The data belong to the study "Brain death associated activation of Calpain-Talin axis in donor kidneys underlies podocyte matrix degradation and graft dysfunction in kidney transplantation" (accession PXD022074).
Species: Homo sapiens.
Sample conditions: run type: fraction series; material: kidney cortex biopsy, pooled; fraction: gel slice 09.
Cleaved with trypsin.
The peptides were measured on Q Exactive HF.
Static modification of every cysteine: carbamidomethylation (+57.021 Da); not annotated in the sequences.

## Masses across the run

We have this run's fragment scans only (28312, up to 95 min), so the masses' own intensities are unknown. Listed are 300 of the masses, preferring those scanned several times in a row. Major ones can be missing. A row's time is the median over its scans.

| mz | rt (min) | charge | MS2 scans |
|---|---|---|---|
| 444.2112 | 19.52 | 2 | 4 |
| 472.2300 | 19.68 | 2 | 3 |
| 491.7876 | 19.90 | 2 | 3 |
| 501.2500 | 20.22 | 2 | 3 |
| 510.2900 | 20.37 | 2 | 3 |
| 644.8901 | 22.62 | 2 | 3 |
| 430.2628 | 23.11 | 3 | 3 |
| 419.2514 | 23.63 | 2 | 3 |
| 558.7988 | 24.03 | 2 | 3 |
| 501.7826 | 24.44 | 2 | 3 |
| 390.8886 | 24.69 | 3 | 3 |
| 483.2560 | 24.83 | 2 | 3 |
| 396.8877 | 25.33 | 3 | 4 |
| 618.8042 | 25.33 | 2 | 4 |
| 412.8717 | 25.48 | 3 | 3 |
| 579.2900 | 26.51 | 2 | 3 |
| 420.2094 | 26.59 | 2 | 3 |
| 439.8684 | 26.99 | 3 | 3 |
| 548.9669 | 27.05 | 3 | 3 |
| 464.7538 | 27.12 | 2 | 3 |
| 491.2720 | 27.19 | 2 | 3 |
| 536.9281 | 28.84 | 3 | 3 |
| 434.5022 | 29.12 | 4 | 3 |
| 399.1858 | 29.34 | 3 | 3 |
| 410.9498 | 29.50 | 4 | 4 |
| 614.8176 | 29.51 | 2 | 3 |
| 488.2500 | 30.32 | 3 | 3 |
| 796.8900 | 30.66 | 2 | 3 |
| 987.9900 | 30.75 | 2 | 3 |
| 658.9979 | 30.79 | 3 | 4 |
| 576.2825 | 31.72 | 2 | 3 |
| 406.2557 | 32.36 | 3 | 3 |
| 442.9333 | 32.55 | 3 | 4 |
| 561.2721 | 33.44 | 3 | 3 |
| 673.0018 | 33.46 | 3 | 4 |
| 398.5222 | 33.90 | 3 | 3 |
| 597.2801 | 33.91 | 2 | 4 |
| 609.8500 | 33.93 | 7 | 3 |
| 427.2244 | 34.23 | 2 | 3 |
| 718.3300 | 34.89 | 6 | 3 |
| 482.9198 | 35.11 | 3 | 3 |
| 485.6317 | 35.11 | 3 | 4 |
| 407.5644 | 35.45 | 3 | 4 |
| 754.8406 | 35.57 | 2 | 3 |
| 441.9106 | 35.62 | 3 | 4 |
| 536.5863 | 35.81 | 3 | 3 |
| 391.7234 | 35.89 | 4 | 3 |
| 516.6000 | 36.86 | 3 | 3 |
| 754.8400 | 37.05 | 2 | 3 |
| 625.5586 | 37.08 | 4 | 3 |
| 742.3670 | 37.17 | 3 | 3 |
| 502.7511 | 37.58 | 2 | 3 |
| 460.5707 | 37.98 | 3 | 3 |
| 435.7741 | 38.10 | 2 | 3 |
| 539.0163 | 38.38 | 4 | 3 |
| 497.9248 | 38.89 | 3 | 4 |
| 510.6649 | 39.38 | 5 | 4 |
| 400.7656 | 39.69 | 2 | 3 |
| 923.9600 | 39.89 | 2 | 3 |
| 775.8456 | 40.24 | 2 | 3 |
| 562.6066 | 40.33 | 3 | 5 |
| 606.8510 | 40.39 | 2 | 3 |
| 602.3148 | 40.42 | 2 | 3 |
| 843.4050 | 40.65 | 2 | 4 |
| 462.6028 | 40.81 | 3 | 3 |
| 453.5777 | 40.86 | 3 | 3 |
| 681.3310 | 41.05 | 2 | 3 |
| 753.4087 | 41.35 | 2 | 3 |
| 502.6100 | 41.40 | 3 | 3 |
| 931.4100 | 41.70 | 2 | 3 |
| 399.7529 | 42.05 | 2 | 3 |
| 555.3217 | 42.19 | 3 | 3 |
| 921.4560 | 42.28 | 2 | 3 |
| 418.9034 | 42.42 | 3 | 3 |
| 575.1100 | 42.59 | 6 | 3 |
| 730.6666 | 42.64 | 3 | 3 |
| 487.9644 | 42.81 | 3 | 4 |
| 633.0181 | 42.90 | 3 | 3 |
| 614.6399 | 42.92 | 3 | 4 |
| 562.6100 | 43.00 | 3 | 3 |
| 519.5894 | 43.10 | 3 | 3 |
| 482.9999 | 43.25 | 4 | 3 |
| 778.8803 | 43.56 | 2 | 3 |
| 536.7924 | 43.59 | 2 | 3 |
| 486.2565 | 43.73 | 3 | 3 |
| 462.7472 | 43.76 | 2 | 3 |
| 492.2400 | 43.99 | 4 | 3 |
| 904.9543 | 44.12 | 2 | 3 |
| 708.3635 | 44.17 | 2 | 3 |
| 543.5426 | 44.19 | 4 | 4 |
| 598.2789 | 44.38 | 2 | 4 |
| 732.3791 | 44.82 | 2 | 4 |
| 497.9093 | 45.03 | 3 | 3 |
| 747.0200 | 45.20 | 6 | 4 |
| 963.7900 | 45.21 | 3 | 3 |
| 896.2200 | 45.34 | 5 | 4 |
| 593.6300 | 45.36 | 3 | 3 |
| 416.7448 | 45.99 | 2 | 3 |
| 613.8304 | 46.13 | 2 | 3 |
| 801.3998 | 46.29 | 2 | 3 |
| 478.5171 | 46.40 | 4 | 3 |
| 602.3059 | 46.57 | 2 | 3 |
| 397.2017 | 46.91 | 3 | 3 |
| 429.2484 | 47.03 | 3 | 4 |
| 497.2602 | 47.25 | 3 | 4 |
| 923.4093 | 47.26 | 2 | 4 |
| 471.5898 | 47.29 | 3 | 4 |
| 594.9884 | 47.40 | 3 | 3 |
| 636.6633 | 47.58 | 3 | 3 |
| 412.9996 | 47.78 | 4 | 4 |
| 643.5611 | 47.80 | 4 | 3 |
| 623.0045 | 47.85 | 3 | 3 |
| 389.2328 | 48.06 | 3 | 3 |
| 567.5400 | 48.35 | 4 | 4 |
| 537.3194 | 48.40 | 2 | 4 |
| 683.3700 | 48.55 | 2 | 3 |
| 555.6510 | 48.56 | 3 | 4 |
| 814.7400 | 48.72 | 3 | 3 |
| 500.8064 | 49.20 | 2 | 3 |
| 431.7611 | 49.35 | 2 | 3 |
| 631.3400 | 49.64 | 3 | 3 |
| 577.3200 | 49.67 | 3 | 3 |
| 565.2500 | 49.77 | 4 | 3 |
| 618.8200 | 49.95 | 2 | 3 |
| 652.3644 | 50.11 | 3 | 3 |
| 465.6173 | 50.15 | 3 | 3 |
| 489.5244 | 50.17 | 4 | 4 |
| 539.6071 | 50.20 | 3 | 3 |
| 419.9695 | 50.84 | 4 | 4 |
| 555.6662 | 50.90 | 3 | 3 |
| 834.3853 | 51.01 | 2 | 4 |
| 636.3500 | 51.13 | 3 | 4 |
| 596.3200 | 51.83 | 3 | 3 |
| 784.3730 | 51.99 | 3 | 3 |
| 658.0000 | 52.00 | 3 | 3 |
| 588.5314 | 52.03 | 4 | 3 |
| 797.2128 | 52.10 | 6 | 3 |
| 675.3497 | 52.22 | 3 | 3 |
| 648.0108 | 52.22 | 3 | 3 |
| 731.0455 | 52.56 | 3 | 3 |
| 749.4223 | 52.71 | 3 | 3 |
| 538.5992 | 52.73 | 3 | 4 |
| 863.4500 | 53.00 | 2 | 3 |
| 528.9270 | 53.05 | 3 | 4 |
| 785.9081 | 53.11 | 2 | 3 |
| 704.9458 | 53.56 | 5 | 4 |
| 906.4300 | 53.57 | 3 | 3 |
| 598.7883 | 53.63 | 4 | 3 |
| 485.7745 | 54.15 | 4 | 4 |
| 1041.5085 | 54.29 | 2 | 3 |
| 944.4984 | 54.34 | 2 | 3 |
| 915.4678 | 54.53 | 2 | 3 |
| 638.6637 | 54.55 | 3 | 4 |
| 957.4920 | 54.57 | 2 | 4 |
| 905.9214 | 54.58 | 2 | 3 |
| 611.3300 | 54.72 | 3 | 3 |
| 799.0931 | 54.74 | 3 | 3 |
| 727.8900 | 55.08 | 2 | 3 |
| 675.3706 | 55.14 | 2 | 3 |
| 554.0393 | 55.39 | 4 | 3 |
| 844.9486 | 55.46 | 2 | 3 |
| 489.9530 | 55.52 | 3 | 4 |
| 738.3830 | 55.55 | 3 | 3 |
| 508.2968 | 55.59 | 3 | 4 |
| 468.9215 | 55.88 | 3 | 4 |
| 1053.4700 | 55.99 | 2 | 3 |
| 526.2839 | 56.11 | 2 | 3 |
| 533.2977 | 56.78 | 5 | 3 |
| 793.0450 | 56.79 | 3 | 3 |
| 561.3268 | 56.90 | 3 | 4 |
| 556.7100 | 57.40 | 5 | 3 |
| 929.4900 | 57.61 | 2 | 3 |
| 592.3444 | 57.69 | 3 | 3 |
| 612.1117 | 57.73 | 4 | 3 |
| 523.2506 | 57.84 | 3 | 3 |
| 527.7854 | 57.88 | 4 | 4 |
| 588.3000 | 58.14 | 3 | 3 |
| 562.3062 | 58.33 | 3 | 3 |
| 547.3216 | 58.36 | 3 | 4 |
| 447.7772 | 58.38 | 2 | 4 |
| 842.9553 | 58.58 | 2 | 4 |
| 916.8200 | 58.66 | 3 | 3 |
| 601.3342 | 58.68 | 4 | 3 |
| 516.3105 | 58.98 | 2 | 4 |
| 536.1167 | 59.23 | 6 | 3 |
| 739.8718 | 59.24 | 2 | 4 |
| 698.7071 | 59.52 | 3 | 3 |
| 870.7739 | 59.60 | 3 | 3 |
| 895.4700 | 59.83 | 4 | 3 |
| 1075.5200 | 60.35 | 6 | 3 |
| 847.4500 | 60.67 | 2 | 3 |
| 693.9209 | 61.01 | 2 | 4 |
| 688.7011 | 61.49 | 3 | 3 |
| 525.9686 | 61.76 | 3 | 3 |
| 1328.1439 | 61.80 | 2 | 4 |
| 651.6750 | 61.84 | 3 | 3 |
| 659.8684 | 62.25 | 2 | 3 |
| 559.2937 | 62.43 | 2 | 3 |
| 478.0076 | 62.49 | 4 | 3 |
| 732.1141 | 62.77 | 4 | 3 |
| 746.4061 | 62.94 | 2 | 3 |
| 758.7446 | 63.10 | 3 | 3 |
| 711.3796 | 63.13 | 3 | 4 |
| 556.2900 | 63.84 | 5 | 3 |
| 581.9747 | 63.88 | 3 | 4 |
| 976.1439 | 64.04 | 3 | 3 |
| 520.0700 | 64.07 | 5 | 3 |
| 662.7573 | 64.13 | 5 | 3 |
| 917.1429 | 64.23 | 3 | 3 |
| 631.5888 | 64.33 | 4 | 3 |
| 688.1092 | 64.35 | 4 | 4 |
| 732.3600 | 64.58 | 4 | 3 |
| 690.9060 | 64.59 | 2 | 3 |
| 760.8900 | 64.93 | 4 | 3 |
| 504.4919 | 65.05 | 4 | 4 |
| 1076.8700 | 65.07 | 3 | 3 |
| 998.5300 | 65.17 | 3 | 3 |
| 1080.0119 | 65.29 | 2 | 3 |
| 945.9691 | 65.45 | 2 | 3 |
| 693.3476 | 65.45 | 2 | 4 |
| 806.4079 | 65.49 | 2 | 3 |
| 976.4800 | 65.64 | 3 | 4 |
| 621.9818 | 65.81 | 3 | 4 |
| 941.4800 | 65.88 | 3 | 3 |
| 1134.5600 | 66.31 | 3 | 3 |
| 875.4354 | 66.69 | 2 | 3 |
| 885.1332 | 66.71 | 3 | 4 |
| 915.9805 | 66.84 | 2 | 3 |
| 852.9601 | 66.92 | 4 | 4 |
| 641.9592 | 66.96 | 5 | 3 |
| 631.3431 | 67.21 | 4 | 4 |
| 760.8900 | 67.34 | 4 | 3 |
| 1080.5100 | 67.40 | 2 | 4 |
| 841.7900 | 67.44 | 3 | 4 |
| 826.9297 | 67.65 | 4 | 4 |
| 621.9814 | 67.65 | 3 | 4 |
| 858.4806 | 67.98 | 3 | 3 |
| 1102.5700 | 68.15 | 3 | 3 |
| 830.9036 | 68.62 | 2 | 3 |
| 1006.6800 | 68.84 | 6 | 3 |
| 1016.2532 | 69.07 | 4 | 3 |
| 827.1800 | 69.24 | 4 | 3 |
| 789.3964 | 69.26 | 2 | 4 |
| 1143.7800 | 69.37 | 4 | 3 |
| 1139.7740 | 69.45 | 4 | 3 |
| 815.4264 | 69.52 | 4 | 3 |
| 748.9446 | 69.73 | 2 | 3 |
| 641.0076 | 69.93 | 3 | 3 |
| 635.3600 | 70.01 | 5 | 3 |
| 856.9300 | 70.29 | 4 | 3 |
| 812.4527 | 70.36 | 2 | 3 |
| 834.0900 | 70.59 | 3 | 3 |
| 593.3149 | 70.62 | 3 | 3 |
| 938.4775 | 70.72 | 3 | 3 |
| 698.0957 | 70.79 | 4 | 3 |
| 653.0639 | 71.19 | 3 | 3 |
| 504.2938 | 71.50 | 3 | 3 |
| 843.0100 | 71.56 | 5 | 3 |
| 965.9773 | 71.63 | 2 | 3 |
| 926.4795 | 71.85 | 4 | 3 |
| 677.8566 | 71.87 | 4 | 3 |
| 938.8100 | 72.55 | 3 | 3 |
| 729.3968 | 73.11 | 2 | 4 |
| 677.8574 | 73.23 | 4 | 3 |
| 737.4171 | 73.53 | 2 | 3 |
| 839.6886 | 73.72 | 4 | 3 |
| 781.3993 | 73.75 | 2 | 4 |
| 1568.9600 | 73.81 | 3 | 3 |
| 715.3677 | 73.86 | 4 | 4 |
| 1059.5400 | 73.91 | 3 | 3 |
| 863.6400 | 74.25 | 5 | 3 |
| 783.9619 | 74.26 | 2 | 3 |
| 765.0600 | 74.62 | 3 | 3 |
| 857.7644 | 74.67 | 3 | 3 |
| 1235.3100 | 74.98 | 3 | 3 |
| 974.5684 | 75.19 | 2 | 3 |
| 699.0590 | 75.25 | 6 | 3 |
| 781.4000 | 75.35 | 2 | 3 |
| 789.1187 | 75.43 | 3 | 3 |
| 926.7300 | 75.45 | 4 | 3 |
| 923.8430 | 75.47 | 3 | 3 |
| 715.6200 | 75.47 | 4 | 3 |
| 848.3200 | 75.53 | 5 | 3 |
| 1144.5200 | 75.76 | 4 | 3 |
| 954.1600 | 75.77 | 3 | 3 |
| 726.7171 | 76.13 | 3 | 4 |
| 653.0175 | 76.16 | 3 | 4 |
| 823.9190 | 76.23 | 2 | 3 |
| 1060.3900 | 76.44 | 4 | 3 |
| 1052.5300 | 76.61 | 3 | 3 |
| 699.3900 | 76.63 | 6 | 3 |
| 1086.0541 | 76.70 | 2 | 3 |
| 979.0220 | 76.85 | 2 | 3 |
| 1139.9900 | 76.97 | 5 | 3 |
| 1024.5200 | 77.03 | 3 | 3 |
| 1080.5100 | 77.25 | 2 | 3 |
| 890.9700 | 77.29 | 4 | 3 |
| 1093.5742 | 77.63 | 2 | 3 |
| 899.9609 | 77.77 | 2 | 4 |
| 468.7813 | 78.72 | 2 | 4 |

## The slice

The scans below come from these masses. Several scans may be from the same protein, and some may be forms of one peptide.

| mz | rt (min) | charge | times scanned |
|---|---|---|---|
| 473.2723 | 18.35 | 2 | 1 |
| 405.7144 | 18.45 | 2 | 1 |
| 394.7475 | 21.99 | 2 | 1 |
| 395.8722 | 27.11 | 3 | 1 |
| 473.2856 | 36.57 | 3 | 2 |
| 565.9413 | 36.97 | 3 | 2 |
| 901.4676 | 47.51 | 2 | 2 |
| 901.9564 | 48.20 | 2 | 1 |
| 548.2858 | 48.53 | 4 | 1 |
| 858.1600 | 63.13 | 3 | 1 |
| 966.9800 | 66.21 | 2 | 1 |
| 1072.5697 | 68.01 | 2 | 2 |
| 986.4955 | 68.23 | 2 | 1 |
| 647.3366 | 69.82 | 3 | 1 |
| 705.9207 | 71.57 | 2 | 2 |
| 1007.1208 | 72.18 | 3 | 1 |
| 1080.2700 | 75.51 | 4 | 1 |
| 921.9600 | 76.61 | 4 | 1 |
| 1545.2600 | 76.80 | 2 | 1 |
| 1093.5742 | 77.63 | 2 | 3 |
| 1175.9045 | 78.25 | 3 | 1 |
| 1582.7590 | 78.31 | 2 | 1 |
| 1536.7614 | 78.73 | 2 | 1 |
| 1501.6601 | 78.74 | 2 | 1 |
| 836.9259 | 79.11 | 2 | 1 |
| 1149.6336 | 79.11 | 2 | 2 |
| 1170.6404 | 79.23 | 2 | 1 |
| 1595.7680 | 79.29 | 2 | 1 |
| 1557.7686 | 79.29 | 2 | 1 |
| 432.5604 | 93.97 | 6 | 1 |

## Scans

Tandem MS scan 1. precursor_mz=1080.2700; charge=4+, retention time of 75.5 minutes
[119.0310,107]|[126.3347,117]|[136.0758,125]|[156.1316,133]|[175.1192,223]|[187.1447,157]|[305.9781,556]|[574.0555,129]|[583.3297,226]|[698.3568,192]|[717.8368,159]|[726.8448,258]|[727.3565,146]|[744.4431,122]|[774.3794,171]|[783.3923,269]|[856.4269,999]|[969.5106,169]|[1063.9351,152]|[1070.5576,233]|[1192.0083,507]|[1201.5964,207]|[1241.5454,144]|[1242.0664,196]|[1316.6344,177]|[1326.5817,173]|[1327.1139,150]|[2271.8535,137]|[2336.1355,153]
Interpretation: ITDEEATKSSYLNIVGLVGSIDNDFCGTDMTIGTDSALHR selected as M+2 [0.90]
From: ATP-dependent 6-phosphofructokinase, muscle type (PFKM, P08237)
Labelled peaks:
mz,ion
175.1192,y1+
583.3297,y5+
698.3568,y6+
856.4269,y8+
969.5106,y9+
1070.5576,y10+
1201.5964,y11+
1316.6344,y12+
1192.0083,y22++
1241.5454,y23++
726.8448,b13++
783.3923,b14++
717.8368,b13-H2O++
774.3794,b14-H2O++
187.1447,a2+
136.0758,imm(Y)

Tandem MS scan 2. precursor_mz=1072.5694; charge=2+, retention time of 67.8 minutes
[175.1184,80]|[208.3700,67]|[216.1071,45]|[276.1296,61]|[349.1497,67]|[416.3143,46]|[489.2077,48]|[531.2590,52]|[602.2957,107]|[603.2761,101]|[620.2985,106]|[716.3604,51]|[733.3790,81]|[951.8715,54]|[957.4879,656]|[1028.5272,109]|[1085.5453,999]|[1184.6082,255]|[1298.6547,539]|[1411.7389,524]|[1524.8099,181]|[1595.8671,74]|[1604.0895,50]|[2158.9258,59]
Interpretation: SNFSLAILNVGAPAAGMNAAVR [0.90]
From: ATP-dependent 6-phosphofructokinase, liver type (PFKL, P17858)
Labelled peaks:
mz,ion
175.1184,y1+
957.4879,y10+
1028.5272,y11+
1085.5453,y12+
1184.6082,y13+
1298.6547,y14+
1411.7389,y15+
1524.8099,y16+
1595.8671,y17+
349.1497,b3+
620.2985,b6+
733.3790,b7+
531.2590,b5-H2O+
602.2957,b6-H2O+
603.2761,b6-NH3+
716.3604,b7-NH3+

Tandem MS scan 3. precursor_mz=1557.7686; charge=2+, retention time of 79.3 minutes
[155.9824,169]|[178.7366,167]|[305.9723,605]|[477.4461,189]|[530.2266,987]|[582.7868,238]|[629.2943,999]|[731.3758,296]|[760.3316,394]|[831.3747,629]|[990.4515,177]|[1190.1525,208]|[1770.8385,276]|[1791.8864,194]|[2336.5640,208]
Interpretation: (+26)-M(ox)GVEAVMALLEGTPDTPACVVSLSGNQAVR [0.40]
From: ATP-dependent 6-phosphofructokinase, muscle type (PFKM, P08237), if the peptide is right
Labelled peaks:
mz,ion
731.3758,y7+
530.2266,b5+
629.2943,b6+
760.3316,b7+
831.3747,b8+

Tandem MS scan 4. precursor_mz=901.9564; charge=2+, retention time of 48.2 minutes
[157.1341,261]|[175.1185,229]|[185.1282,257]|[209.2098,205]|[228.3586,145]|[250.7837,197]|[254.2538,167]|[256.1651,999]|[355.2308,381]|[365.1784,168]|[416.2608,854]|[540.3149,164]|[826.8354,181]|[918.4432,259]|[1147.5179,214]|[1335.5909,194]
Interpretation: AIAVLTSGGDAQGMN(deam)AAVR [0.90]
From: ATP-dependent 6-phosphofructokinase, muscle type (PFKM, P08237)
Labelled peaks:
mz,ion
175.1185,y1+
416.2608,y4+
918.4432,y9+
1147.5179,y12+
1335.5909,y14+
185.1282,b2+
256.1651,b3+
355.2308,b4+
157.1341,a2+

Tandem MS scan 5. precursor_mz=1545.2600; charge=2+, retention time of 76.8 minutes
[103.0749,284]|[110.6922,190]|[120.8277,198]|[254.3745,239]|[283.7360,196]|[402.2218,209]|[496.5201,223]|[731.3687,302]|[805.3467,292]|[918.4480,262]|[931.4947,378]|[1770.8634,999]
Interpretation: MGVEAVM(ox)ALLEGTPDTPACVVSLSGNQAVR selected as M+1 [0.30] / M(ox)GVEAVMALLEGTPDTPACVVSLSGNQAVR selected as M+1 [0.30]
Localization is not certain.
From: ATP-dependent 6-phosphofructokinase, muscle type (PFKM, P08237), if the peptide is right
Labelled peaks, assuming the first:
mz,ion
731.3687,y7+
931.4947,y9+
1770.8634,y17+
805.3467,b8+
918.4480,b9+

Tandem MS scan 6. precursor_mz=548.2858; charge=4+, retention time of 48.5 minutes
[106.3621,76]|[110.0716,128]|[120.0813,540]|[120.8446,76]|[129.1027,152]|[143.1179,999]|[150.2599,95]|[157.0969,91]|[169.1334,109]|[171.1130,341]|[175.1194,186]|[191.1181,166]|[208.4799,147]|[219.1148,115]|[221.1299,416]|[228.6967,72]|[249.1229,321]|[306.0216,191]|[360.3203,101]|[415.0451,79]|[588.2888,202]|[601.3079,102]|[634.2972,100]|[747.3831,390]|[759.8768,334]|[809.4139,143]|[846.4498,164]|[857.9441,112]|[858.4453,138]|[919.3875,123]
Interpretation: AVAFSPVTELKKDTDFEHR [0.90]
From: ATP-dependent 6-phosphofructokinase, liver type (PFKL, P17858)
Labelled peaks:
mz,ion
175.1194,y1+
588.2888,y4+
919.3875,y7+
759.8768,y12++
809.4139,y13++
857.9441,y14++
601.3079,y15+++
171.1130,b2+
143.1179,a2+
191.1181,int AF-CO
219.1148,int AF
110.0716,imm(H)
120.0813,imm(F)
858.4453,y14++ iso1

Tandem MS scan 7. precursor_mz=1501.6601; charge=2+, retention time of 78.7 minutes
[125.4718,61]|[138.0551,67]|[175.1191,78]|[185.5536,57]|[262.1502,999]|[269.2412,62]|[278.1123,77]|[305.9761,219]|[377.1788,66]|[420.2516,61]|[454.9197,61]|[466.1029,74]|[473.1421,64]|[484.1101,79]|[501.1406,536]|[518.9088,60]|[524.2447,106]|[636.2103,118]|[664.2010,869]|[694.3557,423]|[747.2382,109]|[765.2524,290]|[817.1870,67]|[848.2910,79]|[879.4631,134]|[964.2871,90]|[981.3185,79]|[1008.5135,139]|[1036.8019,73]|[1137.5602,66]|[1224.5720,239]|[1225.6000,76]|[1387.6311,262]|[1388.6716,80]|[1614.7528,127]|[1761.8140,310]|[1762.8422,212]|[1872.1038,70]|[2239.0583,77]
Interpretation: CN(-nh3)ENYTTDFIFNLYSEEGKGIFDSR [0.35] / CNEN(-nh3)YTTDFIFNLYSEEGKGIFDSR [0.35]
Localization is not certain.
From: ATP-dependent 6-phosphofructokinase, muscle type (PFKM, P08237), if the peptide is right
Labelled peaks, assuming the first:
mz,ion
175.1191,y1+
262.1502,y2+
377.1788,y3+
524.2447,y4+
694.3557,y6+
879.4631,y8+
1008.5135,y9+
1137.5602,y10+
1224.5720,y11+
1387.6311,y12+
1614.7528,y14+
1761.8140,y15+
501.1406,b4+
664.2010,b5+
765.2524,b6+
981.3185,b8+
484.1101,b4-NH3+
747.2382,b6-H2O+
848.2910,b7-H2O+
964.2871,b8-NH3+
473.1421,a4+
636.2103,a5+
278.1123,int NY

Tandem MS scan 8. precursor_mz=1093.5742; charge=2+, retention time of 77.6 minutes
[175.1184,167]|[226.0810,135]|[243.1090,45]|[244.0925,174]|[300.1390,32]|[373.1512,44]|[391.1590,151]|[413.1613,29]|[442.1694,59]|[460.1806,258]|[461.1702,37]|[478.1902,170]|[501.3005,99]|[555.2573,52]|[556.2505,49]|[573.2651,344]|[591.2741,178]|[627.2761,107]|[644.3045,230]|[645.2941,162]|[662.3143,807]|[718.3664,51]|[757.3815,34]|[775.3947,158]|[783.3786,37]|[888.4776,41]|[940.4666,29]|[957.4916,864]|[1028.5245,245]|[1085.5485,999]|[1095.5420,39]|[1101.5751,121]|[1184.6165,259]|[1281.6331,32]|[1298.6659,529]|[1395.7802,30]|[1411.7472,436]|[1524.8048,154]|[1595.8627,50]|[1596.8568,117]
Against scan 2, this peptide measures about 42.01 Da heavier. Recurring here: that scan's y10+, y11+, y12+, y13+, y14+, y15+, y16+ and y17+. Moved by the same mass: scan 2's b3+ to 391.1590, b6+ to 662.3143, b7+ to 775.3947.
Interpretation: (ac)-SNFSLAILNVGAPAAGMNAAVR [0.85]
From: ATP-dependent 6-phosphofructokinase, liver type (PFKL, P17858)
Labelled peaks:
mz,ion
175.1184,y1+
718.3664,y7+
957.4916,y10+
1028.5245,y11+
1085.5485,y12+
1184.6165,y13+
1298.6659,y14+
1411.7472,y15+
1524.8048,y16+
1595.8627,y17+
244.0925,b2+
391.1590,b3+
478.1902,b4+
591.2741,b5+
662.3143,b6+
775.3947,b7+
888.4776,b8+
1101.5751,b10+
940.4666,y10-NH3+
1281.6331,y14-NH3+
226.0810,b2-H2O+
373.1512,b3-H2O+
460.1806,b4-H2O+
461.1702,b4-NH3+
573.2651,b5-H2O+
644.3045,b6-H2O+
645.2941,b6-NH3+
757.3815,b7-H2O+

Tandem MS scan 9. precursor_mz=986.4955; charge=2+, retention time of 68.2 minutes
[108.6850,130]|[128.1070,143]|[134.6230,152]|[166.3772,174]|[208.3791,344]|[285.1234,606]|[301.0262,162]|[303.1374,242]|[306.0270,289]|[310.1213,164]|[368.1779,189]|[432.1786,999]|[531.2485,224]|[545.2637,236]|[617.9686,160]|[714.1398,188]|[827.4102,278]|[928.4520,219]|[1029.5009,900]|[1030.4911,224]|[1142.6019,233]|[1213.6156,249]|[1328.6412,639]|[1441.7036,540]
Interpretation: (ac)-IM(ox)EIVDAITTTAQSHQR [0.85]
From: ATP-dependent 6-phosphofructokinase, muscle type (PFKM, P08237)
Labelled peaks:
mz,ion
827.4102,y7+
928.4520,y8+
1029.5009,y9+
1142.6019,y10+
1213.6156,y11+
1328.6412,y12+
303.1374,b2+
432.1786,b3+
545.2637,b4+
285.1234,b2-H2O+
368.1779,b3-CH4SO+
128.1070,a1+

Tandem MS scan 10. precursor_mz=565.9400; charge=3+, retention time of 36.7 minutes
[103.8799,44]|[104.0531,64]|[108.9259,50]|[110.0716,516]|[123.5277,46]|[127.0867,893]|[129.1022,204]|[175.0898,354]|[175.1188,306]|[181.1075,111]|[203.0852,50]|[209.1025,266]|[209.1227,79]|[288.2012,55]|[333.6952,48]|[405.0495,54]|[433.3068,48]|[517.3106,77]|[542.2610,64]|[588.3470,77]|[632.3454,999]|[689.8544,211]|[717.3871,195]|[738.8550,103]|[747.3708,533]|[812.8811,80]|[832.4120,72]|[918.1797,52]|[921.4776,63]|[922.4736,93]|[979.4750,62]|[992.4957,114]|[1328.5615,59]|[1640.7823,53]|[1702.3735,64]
Interpretation: AMDDKRFDEATQLR [0.99]
From: ATP-dependent 6-phosphofructokinase, liver type (PFKL, P17858)
Labelled peaks:
mz,ion
175.1188,y1+
288.2012,y2+
517.3106,y4+
588.3470,y5+
717.3871,y6+
832.4120,y7+
979.4750,y8+
632.3454,y10++
689.8544,y11++
747.3708,y12++
812.8811,y13++
542.2610,y13+++
203.0852,b2+
738.8550,y12-NH3++
175.0898,a2+
104.0531,imm(M)

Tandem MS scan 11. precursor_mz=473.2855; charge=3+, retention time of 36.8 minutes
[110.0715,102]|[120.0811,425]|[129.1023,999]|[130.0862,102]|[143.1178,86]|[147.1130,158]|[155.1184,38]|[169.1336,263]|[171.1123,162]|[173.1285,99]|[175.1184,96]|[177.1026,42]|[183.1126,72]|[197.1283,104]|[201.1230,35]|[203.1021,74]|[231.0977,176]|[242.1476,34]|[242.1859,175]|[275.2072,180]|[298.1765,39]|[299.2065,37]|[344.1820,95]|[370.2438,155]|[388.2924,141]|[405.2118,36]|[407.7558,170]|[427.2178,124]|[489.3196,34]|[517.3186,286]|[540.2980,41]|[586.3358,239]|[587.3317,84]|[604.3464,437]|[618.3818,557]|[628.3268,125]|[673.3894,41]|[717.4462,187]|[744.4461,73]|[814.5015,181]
Interpretation: KAVAFSPVTELKK [0.99]
From: ATP-dependent 6-phosphofructokinase, liver type (PFKL, P17858)
Labelled peaks:
mz,ion
147.1130,y1+
275.2072,y2+
388.2924,y3+
618.3818,y5+
717.4462,y6+
814.5015,y7+
407.7558,y7++
299.2065,b3+
370.2438,b4+
517.3186,b5+
604.3464,b6+
129.1023,y1-H2O+
130.0862,y1-NH3+
183.1126,b2-NH3+
586.3358,b6-H2O+
489.3196,a5+
143.1178,int AV-CO
169.1336,int PV-CO
171.1123,int AV
173.1285,int VT-CO
197.1283,int PV
201.1230,int VT
203.1021,int TE-CO
231.0977,int TE
242.1476,int AVA
242.1859,int LK
298.1765,int PVT
344.1820,int TEL
405.2118,int VAFS
427.2178,int PVTE
120.0811,imm(F)

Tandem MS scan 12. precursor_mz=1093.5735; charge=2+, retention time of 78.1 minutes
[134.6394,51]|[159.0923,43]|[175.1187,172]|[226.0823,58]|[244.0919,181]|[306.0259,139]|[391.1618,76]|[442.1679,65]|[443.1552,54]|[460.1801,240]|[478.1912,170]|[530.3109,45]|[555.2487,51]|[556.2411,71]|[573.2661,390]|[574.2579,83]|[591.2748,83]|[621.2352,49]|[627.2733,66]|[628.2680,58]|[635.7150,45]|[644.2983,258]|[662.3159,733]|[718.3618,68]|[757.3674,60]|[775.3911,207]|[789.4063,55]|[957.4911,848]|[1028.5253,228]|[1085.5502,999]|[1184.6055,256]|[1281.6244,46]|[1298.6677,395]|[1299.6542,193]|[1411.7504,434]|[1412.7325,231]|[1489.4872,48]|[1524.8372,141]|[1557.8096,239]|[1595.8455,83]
Same precursor as scan 8 and at about the same time. The peaks in common include that scan's y10+, y11+, y12+, y13+, y14+, y15+, y16+ and y17+.
Interpretation: (ac)-SNFSLAILNVGAPAAGMNAAVR [0.85]
From: ATP-dependent 6-phosphofructokinase, liver type (PFKL, P17858)
Labelled peaks:
mz,ion
175.1187,y1+
530.3109,y5+
718.3618,y7+
789.4063,y8+
957.4911,y10+
1028.5253,y11+
1085.5502,y12+
1184.6055,y13+
1298.6677,y14+
1411.7504,y15+
1524.8372,y16+
1595.8455,y17+
244.0919,b2+
391.1618,b3+
478.1912,b4+
591.2748,b5+
662.3159,b6+
775.3911,b7+
1281.6244,y14-NH3+
226.0823,b2-H2O+
460.1801,b4-H2O+
573.2661,b5-H2O+
574.2579,b5-NH3+
644.2983,b6-H2O+

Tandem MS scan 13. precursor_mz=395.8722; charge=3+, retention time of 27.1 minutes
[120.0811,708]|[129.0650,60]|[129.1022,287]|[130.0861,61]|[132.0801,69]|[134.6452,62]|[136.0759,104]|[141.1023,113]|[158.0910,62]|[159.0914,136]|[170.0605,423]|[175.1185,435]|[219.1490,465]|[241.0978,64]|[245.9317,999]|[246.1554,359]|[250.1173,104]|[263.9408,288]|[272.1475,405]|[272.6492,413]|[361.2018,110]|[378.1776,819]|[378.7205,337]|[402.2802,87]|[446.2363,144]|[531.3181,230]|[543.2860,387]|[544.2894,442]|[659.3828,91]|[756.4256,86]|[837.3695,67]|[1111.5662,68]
Interpretation: WAGDPQEVKR [0.99]
From: 2-5A-dependent ribonuclease (RNASEL, Q05823)
Labelled peaks:
mz,ion
175.1185,y1+
402.2802,y3+
531.3181,y4+
659.3828,y5+
756.4256,y6+
378.7205,y6++
158.0910,y1-NH3+
159.0914,imm(W)

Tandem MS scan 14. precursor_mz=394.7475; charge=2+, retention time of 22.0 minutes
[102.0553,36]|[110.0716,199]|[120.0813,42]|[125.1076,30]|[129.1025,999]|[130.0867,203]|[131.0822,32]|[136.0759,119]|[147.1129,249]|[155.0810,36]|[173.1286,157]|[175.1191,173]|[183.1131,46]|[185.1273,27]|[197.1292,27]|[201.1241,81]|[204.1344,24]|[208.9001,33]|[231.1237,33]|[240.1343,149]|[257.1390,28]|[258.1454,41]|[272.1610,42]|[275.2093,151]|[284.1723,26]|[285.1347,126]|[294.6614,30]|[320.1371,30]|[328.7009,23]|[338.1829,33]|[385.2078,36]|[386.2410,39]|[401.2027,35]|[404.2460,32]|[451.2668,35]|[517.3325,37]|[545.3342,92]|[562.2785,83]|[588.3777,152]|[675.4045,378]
Interpretation: LSALEKK [0.99]
From: Kinesin-like protein KIF3A (KIF3A, Q9Y496)
Labelled peaks:
mz,ion
147.1129,y1+
275.2093,y2+
404.2460,y3+
517.3325,y4+
588.3777,y5+
675.4045,y6+
201.1241,b2+
272.1610,b3+
129.1025,y1-H2O+
130.0867,y1-NH3+
183.1131,b2-H2O+
173.1286,a2+
386.2410,parent-NH3++
401.2027,int SALE
102.0553,imm(E)

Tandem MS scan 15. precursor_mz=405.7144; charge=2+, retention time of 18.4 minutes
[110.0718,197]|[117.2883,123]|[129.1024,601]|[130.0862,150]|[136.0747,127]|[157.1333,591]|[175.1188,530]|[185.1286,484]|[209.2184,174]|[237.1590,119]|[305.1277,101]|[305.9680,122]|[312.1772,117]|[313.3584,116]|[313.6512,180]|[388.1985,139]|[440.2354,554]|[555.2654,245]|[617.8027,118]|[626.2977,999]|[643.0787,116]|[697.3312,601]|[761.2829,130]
Interpretation: LAADQHR [0.99]
From: Thrombomodulin (THBD, P07204)
Labelled peaks:
mz,ion
175.1188,y1+
312.1772,y2+
440.2354,y3+
555.2654,y4+
626.2977,y5+
313.6512,y5++
697.3312,y6+
185.1286,b2+
157.1333,a2+
110.0718,imm(H)

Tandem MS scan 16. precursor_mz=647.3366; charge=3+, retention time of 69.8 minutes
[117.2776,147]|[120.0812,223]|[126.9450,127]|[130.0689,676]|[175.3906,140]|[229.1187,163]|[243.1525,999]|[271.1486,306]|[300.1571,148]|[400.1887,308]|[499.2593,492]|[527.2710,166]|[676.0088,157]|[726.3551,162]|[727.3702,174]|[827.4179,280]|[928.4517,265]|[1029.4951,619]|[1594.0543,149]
Interpretation: (+26)-IMEVIDAITTTAQSHQR [0.90]
From: ATP-dependent 6-phosphofructokinase, liver type (PFKL, P17858)
Labelled peaks:
mz,ion
527.2710,y4+
726.3551,y6+
827.4179,y7+
928.4517,y8+
1029.4951,y9+
271.1486,b2+
400.1887,b3+
499.2593,b4+
727.3702,b6+
243.1525,a2+
229.1187,int EV
300.1571,int IDA

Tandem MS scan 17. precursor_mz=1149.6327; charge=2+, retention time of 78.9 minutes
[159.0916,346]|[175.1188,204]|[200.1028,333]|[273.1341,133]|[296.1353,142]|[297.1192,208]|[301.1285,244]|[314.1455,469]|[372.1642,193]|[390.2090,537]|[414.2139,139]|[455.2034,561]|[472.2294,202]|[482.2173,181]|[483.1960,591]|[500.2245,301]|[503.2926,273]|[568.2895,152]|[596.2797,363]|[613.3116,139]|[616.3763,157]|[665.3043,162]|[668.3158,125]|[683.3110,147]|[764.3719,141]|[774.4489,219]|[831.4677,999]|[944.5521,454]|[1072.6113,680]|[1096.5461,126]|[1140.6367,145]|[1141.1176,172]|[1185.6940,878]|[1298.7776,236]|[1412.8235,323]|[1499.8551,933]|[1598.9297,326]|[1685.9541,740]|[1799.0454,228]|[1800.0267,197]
Interpretation: QANWLSVSNIIQLGGTIIGSAR [0.99]
From: ATP-dependent 6-phosphofructokinase, liver type (PFKL, P17858)
Labelled peaks:
mz,ion
175.1188,y1+
390.2090,y4+
503.2926,y5+
616.3763,y6+
774.4489,y8+
831.4677,y9+
944.5521,y10+
1072.6113,y11+
1185.6940,y12+
1298.7776,y13+
1412.8235,y14+
1499.8551,y15+
1598.9297,y16+
1685.9541,y17+
1799.0454,y18+
200.1028,b2+
314.1455,b3+
500.2245,b4+
613.3116,b5+
296.1353,b3-H2O+
297.1192,b3-NH3+
482.2173,b4-H2O+
483.1960,b4-NH3+
596.2797,b5-NH3+
683.3110,b6-NH3+
1096.5461,b10-NH3+
472.2294,a4+
1141.1176,parent-NH3++
273.1341,int NW-CO
301.1285,int NW
372.1642,int ANW
414.2139,int NWL
159.0916,imm(W)

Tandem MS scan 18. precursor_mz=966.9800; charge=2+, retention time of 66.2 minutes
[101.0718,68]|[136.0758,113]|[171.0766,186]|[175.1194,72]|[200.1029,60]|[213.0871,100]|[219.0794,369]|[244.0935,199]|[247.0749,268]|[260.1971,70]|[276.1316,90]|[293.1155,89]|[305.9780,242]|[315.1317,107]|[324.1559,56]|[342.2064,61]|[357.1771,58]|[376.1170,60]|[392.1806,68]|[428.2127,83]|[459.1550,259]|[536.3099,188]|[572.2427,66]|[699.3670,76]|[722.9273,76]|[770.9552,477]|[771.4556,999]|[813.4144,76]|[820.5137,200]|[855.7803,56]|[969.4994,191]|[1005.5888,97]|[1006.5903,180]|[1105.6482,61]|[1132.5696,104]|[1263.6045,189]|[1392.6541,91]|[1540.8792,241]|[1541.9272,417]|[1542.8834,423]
Interpretation: IAQDLEMYGVNYFEIK [0.90]
From: Radixin (RDX, P35241)
Labelled peaks:
mz,ion
260.1971,y2+
536.3099,y4+
699.3670,y5+
813.4144,y6+
969.4994,y8+
1132.5696,y9+
1263.6045,y10+
1392.6541,y11+
428.2127,b4+
101.0718,imm(Q)
136.0758,imm(Y)

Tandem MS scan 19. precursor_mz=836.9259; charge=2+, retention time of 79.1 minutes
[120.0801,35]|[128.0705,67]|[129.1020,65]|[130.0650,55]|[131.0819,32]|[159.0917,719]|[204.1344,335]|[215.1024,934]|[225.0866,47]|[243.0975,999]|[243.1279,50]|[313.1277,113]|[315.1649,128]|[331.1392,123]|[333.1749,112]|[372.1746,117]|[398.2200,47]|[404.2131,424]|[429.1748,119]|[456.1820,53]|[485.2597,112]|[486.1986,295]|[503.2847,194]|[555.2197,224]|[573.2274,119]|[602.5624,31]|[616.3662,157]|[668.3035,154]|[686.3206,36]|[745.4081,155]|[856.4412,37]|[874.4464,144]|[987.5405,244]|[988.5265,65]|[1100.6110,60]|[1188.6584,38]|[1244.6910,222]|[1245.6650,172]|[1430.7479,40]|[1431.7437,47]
Interpretation: (+26)-SEWGSLLEELVAEGK [0.85]
From: ATP-dependent 6-phosphofructokinase, liver type (PFKL, P17858)
Labelled peaks:
mz,ion
204.1344,y2+
333.1749,y3+
404.2131,y4+
503.2847,y5+
616.3662,y6+
745.4081,y7+
874.4464,y8+
987.5405,y9+
1100.6110,y10+
1244.6910,y12+
1430.7479,y13+
243.0975,b2+
429.1748,b3+
486.1986,b4+
573.2274,b5+
686.3206,b6+
129.1020,y1-H2O+
315.1649,y3-H2O+
856.4412,y8-H2O+
485.2597,y9-H2O++
225.0866,b2-H2O+
555.2197,b5-H2O+
668.3035,b6-H2O+
215.1024,a2+
313.1277,int WGS-H2O
331.1392,int WGS
372.1746,int LEE
159.0917,imm(W)
1431.7437,y13+ iso1

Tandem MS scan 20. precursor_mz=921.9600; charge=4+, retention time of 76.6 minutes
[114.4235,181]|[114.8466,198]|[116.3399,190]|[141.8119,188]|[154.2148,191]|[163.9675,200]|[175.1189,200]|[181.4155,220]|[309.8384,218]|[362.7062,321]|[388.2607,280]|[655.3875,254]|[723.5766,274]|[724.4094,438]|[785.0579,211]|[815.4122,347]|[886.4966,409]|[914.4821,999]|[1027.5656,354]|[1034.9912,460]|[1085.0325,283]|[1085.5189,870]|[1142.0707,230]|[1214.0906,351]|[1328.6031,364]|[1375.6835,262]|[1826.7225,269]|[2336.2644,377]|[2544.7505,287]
Interpretation: RGITNLCVIGGDGSLTGADTFRSEWSDLLSDLQ(deam)K selected as M+2 [0.50] / RGITNLCVIGGDGSLTGADTFRSEWSDLLSDLQK selected as M+3 [0.05]
The 1 Da shift has two readings: isotope or deamidation.
From: ATP-dependent 6-phosphofructokinase, muscle type (PFKM, P08237), if the peptide is right
Labelled peaks, assuming the first:
mz,ion
1034.9912,y18++
1085.5189,y19++
1142.0707,y20++
1214.0906,y22++
1328.6031,y25++
655.3875,b6+
815.4122,b7+
914.4821,b8+
1027.5656,b9+

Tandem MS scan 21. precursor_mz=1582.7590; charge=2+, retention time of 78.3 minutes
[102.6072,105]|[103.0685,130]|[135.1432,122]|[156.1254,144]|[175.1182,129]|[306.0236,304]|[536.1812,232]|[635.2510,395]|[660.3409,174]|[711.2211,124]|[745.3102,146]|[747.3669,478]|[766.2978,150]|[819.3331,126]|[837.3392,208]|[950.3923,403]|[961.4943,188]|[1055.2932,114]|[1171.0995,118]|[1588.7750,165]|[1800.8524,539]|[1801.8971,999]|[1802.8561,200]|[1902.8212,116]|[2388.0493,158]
Interpretation: M(ox)GMEAVMALLEATPDTPACVVTLSGNQSVR [0.45] / MGM(ox)EAVMALLEATPDTPACVVTLSGNQSVR [0.45]
Localization is not certain.
From: ATP-dependent 6-phosphofructokinase, liver type (PFKL, P17858)
Labelled peaks, assuming the first:
mz,ion
175.1182,y1+
660.3409,y6+
747.3669,y7+
961.4943,y9+
536.1812,b5+
635.2510,b6+
766.2978,b7+
837.3392,b8+
819.3331,b8-H2O+

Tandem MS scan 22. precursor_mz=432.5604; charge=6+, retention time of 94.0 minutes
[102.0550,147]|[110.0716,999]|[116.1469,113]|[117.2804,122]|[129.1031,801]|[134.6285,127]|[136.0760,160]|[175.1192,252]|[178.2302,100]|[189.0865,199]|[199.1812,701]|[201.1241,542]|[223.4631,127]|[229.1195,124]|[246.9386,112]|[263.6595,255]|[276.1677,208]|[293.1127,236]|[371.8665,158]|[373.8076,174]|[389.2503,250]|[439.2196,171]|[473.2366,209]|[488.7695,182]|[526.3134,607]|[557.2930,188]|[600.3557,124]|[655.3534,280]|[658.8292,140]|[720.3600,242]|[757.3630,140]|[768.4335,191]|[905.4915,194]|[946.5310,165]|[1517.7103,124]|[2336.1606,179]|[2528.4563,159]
Interpretation: ILAKYEIDLDTSDHAHLEHITR [0.99]
From: ATP-dependent 6-phosphofructokinase, muscle type (PFKM, P08237)
Labelled peaks:
mz,ion
175.1192,y1+
276.1677,y2+
389.2503,y3+
526.3134,y4+
263.6595,y4++
655.3534,y5+
768.4335,y6+
905.4915,y7+
488.7695,y8++
557.2930,y9++
371.8665,y9+++
439.2196,y11+++
946.5310,b8+
757.3630,y13-H2O++
199.1812,a2+
189.0865,int TS
201.1241,int ID-CO
229.1195,int ID
293.1127,int YE
102.0550,imm(E)
110.0716,imm(H)
136.0760,imm(Y)

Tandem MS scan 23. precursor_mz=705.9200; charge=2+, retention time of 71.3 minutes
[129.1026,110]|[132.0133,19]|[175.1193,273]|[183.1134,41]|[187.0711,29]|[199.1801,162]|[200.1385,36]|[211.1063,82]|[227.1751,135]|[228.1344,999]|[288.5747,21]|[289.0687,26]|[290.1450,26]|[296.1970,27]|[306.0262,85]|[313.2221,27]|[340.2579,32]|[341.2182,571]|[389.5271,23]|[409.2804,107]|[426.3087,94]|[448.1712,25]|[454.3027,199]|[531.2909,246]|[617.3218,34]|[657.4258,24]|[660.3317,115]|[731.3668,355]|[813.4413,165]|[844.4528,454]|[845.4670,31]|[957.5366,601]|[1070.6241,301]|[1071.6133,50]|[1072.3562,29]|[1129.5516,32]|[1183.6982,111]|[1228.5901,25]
Interpretation: LNIIIIAEGAIDR [0.99]
From: ATP-dependent 6-phosphofructokinase, liver type (PFKL, P17858)
Labelled peaks:
mz,ion
175.1193,y1+
290.1450,y2+
531.2909,y5+
660.3317,y6+
731.3668,y7+
844.4528,y8+
957.5366,y9+
1070.6241,y10+
1183.6982,y11+
228.1344,b2+
341.2182,b3+
454.3027,b4+
211.1063,b2-NH3+
200.1385,a2+
313.2221,a3+
426.3087,a4+
187.0711,int EG
199.1801,int II-CO
227.1751,int II
340.2579,int III

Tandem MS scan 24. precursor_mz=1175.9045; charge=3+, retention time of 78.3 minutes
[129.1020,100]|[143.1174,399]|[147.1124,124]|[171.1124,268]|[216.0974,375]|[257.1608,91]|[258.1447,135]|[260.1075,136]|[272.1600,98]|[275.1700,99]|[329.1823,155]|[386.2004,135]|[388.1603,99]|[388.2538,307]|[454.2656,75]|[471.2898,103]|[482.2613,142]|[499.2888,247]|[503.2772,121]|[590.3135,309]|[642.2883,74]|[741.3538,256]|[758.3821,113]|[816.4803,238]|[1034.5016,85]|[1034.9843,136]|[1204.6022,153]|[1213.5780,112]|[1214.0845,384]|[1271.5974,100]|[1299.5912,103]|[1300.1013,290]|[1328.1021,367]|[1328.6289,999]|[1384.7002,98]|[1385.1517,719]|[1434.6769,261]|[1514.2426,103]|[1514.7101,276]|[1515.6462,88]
Interpretation: GITNLCVIGGDGSLTGADTFRSEWSDLLSDLQK [0.90]
From: ATP-dependent 6-phosphofructokinase, muscle type (PFKM, P08237)
Labelled peaks:
mz,ion
147.1124,y1+
275.1700,y2+
388.2538,y3+
503.2772,y4+
590.3135,y5+
816.4803,y7+
1204.6022,y10+
1034.5016,y18++
1213.5780,y22++
171.1124,b2+
272.1600,b3+
386.2004,b4+
499.2888,b5+
758.3821,b7+
129.1020,y1-H2O+
257.1608,y2-H2O+
258.1447,y2-NH3+
482.2613,b5-NH3+
642.2883,b6-NH3+
741.3538,b7-NH3+
143.1174,a2+
471.2898,a5+
216.0974,int TN
260.1075,int CV
329.1823,int ITN

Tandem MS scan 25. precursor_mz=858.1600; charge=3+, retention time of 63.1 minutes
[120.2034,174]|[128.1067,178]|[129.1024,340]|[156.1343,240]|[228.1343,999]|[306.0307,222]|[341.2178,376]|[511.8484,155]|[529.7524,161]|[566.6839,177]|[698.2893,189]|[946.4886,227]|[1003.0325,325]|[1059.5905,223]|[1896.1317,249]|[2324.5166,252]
Interpretation: LNIIIIAEGAIDRNGKPISSSYVK selected as M+1 [0.60]
From: ATP-dependent 6-phosphofructokinase, liver type (PFKL, P17858), if the peptide is right
Labelled peaks:
mz,ion
946.4886,y18++
1003.0325,y19++
1059.5905,y20++
228.1343,b2+
341.2178,b3+
129.1024,y1-H2O+

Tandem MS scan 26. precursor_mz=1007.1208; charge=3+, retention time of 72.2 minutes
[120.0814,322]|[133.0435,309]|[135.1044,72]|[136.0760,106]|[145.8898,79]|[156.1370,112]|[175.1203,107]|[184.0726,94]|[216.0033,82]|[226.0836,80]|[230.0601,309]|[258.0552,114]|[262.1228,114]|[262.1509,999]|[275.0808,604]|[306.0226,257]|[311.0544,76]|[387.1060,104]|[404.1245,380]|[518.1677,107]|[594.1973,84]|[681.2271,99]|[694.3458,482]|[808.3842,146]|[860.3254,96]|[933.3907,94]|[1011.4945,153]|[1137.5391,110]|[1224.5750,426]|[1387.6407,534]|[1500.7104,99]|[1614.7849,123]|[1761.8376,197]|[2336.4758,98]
Interpretation: CNENYTTDFIFNLYSEEGKGIFDSR [0.99]
From: ATP-dependent 6-phosphofructokinase, muscle type (PFKM, P08237)
Labelled peaks:
mz,ion
175.1203,y1+
262.1509,y2+
694.3458,y6+
1137.5391,y10+
1224.5750,y11+
1387.6407,y12+
1500.7104,y13+
1614.7849,y14+
1761.8376,y15+
1011.4945,y17++
275.0808,b2+
404.1245,b3+
518.1677,b4+
681.2271,b5+
258.0552,b2-NH3+
133.0435,a1+
120.0814,imm(F)
136.0760,imm(Y)

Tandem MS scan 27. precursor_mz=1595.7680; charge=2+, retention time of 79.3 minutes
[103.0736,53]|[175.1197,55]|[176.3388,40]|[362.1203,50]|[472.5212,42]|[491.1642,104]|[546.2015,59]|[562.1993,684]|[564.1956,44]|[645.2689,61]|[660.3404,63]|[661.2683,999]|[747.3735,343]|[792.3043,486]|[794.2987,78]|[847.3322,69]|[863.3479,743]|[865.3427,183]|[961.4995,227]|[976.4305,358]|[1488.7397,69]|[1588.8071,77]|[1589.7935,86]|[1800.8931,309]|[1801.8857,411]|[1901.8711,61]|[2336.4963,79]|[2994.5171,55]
Interpretation: (+26)-M(ox)GMEAVMALLEATPDTPACVVTLSGNQSVR [0.25] / (+26)-MGM(ox)EAVMALLEATPDTPACVVTLSGNQSVR [0.15]
Localization is not certain.
From: ATP-dependent 6-phosphofructokinase, liver type (PFKL, P17858), if the peptide is right
Labelled peaks, assuming the first:
mz,ion
175.1197,y1+
660.3404,y6+
747.3735,y7+
961.4995,y9+
1588.8071,y15+
1800.8931,y17+
362.1203,b3+
491.1642,b4+
562.1993,b5+
661.2683,b6+
792.3043,b7+
863.3479,b8+
976.4305,b9+
1801.8857,y17+ iso1

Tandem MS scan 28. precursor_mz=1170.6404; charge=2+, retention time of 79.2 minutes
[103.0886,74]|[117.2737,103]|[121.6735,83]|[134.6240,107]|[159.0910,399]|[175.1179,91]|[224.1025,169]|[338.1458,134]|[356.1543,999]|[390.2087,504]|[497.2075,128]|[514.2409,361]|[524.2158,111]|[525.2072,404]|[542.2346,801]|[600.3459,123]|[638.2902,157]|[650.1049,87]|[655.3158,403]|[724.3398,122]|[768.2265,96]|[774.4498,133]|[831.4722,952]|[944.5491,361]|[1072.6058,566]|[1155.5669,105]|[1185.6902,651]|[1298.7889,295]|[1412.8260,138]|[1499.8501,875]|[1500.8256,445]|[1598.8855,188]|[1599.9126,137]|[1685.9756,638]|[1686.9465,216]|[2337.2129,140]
Against scan 17, this peptide measures about 42.02 Da heavier. Recurring here: scan 17's y9+, y10+, y11+, y12+, y13+, y14+, y15+ and y17+. Shifted by that mass: that scan's b3+ to 356.1543, b4+ to 542.2346, b5+ to 655.3158.
Interpretation: (ac)-QANWLSVSNIIQLGGTIIGSAR [0.80]
From: ATP-dependent 6-phosphofructokinase, liver type (PFKL, P17858), if the peptide is right
Labelled peaks:
mz,ion
175.1179,y1+
390.2087,y4+
774.4498,y8+
831.4722,y9+
944.5491,y10+
1072.6058,y11+
1185.6902,y12+
1298.7889,y13+
1412.8260,y14+
1499.8501,y15+
1685.9756,y17+
356.1543,b3+
542.2346,b4+
655.3158,b5+
1155.5669,b10+
224.1025,b2-H2O+
338.1458,b3-H2O+
524.2158,b4-H2O+
525.2072,b4-NH3+
638.2902,b5-NH3+
724.3398,b6-H2O+
514.2409,a4+
159.0910,imm(W)

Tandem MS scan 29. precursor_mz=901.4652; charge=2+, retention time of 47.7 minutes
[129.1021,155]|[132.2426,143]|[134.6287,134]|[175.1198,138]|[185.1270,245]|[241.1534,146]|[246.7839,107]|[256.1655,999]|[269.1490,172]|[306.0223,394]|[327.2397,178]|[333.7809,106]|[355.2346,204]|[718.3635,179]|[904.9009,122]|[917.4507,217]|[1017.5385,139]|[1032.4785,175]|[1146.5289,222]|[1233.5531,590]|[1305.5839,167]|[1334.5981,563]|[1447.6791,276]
Against scan 4, the neutral mass is about 0.98 Da lighter. Recurring here: that scan's b2+, b3+, b4+ and y1+. Moved by the same mass: that scan's y9+ to 917.4507, y12+ to 1146.5289, y14+ to 1334.5981.
Interpretation: AIAVLTSGGDAQGMNAAVR [0.99]
From: ATP-dependent 6-phosphofructokinase, muscle type (PFKM, P08237)
Labelled peaks:
mz,ion
175.1198,y1+
718.3635,y7+
917.4507,y9+
1032.4785,y10+
1146.5289,y12+
1233.5531,y13+
1334.5981,y14+
1447.6791,y15+
185.1270,b2+
256.1655,b3+
355.2346,b4+

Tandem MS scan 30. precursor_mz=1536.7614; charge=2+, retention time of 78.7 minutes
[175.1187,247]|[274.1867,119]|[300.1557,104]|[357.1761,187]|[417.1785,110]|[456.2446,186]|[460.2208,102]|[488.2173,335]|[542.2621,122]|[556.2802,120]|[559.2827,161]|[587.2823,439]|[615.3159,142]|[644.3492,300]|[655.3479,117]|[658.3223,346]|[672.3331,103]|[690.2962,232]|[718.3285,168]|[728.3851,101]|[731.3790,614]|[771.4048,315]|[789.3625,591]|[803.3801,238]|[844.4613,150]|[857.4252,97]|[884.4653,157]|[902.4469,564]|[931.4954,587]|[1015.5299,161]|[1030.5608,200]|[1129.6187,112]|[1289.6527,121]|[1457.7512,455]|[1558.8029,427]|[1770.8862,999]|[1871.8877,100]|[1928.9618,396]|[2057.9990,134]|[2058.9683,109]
Interpretation: MGVEAVMALLEGTPDTPACVVSLSGNQAVR [0.99]
From: ATP-dependent 6-phosphofructokinase, muscle type (PFKM, P08237)
Labelled peaks:
mz,ion
175.1187,y1+
274.1867,y2+
644.3492,y6+
731.3790,y7+
844.4613,y8+
931.4954,y9+
1030.5608,y10+
1129.6187,y11+
1289.6527,y12+
1457.7512,y14+
1558.8029,y15+
1770.8862,y17+
1928.9618,y19+
2057.9990,y20+
417.1785,b4+
488.2173,b5+
587.2823,b6+
718.3285,b7+
789.3625,b8+
902.4469,b9+
1015.5299,b10+
460.2208,a5+
300.1557,int VEA
357.1761,int GVEA

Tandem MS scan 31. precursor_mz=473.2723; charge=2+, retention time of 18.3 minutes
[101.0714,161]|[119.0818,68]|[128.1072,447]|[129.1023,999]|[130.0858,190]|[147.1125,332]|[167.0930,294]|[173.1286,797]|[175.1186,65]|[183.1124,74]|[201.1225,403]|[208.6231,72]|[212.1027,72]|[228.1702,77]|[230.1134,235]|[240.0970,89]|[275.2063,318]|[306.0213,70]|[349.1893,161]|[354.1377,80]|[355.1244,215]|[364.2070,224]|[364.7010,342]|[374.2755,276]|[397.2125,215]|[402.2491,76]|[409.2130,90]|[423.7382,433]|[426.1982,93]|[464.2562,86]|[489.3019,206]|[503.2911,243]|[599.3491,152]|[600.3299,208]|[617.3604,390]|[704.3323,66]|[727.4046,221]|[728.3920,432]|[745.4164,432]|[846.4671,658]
Interpretation: VTQQDVKK [0.99]
From: Radixin (RDX, P35241)
Labelled peaks:
mz,ion
147.1125,y1+
275.2063,y2+
374.2755,y3+
489.3019,y4+
617.3604,y5+
745.4164,y6+
846.4671,y7+
423.7382,y7++
201.1225,b2+
129.1023,y1-H2O+
130.0858,y1-NH3+
599.3491,y5-H2O+
600.3299,y5-NH3+
727.4046,y6-H2O+
728.3920,y6-NH3+
364.2070,y6-H2O++
364.7010,y6-NH3++
183.1124,b2-H2O+
173.1286,a2+
212.1027,int TQ-H2O
228.1702,int VK
230.1134,int TQ
101.0714,imm(Q)

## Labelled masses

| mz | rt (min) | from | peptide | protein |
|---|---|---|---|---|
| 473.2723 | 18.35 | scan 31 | VTQQDVKK | RDX |
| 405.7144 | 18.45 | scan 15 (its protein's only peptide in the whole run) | LAADQHR | THBD (rests on one peptide) |
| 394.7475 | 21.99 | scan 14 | LSALEKK | KIF3A |
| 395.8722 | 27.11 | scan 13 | WAGDPQEVKR | RNASEL |
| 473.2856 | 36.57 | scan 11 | KAVAFSPVTELKK | PFKL |
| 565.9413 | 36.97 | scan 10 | AMDDKRFDEATQLR | PFKL |
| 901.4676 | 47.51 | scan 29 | AIAVLTSGGDAQGMNAAVR | PFKM |
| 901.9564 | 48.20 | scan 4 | AIAVLTSGGDAQGMN(deam)AAVR | PFKM |
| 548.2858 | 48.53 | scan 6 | AVAFSPVTELKKDTDFEHR | PFKL |
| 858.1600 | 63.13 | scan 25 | LNIIIIAEGAIDRNGKPISSSYVK selected as M+1 (uncertain) | PFKL, if the peptide is right |
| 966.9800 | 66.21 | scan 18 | IAQDLEMYGVNYFEIK | RDX |
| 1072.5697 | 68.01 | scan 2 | SNFSLAILNVGAPAAGMNAAVR | PFKL |
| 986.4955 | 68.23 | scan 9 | (ac)-IM(ox)EIVDAITTTAQSHQR | PFKM |
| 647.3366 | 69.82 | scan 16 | (+26)-IMEVIDAITTTAQSHQR | PFKL |
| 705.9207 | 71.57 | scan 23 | LNIIIIAEGAIDR | PFKL |
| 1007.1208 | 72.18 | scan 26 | CNENYTTDFIFNLYSEEGKGIFDSR | PFKM |
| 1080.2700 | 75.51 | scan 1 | ITDEEATKSSYLNIVGLVGSIDNDFCGTDMTIGTDSALHR selected as M+2 | PFKM |
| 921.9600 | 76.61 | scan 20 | RGITNLCVIGGDGSLTGADTFRSEWSDLLSDLQ(deam)K selected as M+2 (uncertain) | PFKM, if the peptide is right |
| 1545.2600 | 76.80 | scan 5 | MGVEAVM(ox)ALLEGTPDTPACVVSLSGNQAVR selected as M+1 (only a guess) | PFKM, if the peptide is right |
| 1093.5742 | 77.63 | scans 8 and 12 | (ac)-SNFSLAILNVGAPAAGMNAAVR | PFKL |
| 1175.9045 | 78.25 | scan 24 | GITNLCVIGGDGSLTGADTFRSEWSDLLSDLQK | PFKM |
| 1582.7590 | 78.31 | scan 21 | M(ox)GMEAVMALLEATPDTPACVVTLSGNQSVR (site uncertain) | PFKL |
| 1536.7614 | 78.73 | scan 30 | MGVEAVMALLEGTPDTPACVVSLSGNQAVR | PFKM |
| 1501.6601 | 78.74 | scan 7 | CN(-nh3)ENYTTDFIFNLYSEEGKGIFDSR (only a guess) | PFKM, if the peptide is right |
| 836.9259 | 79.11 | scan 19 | (+26)-SEWGSLLEELVAEGK | PFKL |
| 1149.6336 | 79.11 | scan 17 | QANWLSVSNIIQLGGTIIGSAR | PFKL |
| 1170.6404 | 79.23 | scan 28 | (ac)-QANWLSVSNIIQLGGTIIGSAR (uncertain) | PFKL, if the peptide is right |
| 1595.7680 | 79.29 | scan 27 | (+26)-M(ox)GMEAVMALLEATPDTPACVVTLSGNQSVR (only a guess) | PFKL, if the peptide is right |
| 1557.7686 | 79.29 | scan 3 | (+26)-M(ox)GVEAVMALLEGTPDTPACVVSLSGNQAVR (only a guess) | PFKM, if the peptide is right |
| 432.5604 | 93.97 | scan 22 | ILAKYEIDLDTSDHAHLEHITR | PFKM |

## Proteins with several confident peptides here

- Scans 1, 4, 9, 22, 24, 26, 29 and 30: 7 peptides of ATP-dependent 6-phosphofructokinase, muscle type (PFKM, P08237). These scans cover residues 17-35, 109-141, 145-201, 316-345, 631-655 and 751-772 of its 780 residues. Scans 3, 5, 7 and 20 may belong here too.
- Scans 2, 6, 8, 10, 11, 12, 16, 17, 19, 21 and 23: 9 peptides of ATP-dependent 6-phosphofructokinase, liver type (PFKL, P17858). These scans cover residues 67-88, 130-144, 185-201, 257-269, 316-345, 361-374, 398-419 and 715-734 of its 780 residues. Scans 25, 27 and 28 may belong here too.
- Scans 18 and 31: 2 peptides of Radixin (RDX, P35241). These scans cover residues 65-72 and 194-209 of its 583 residues.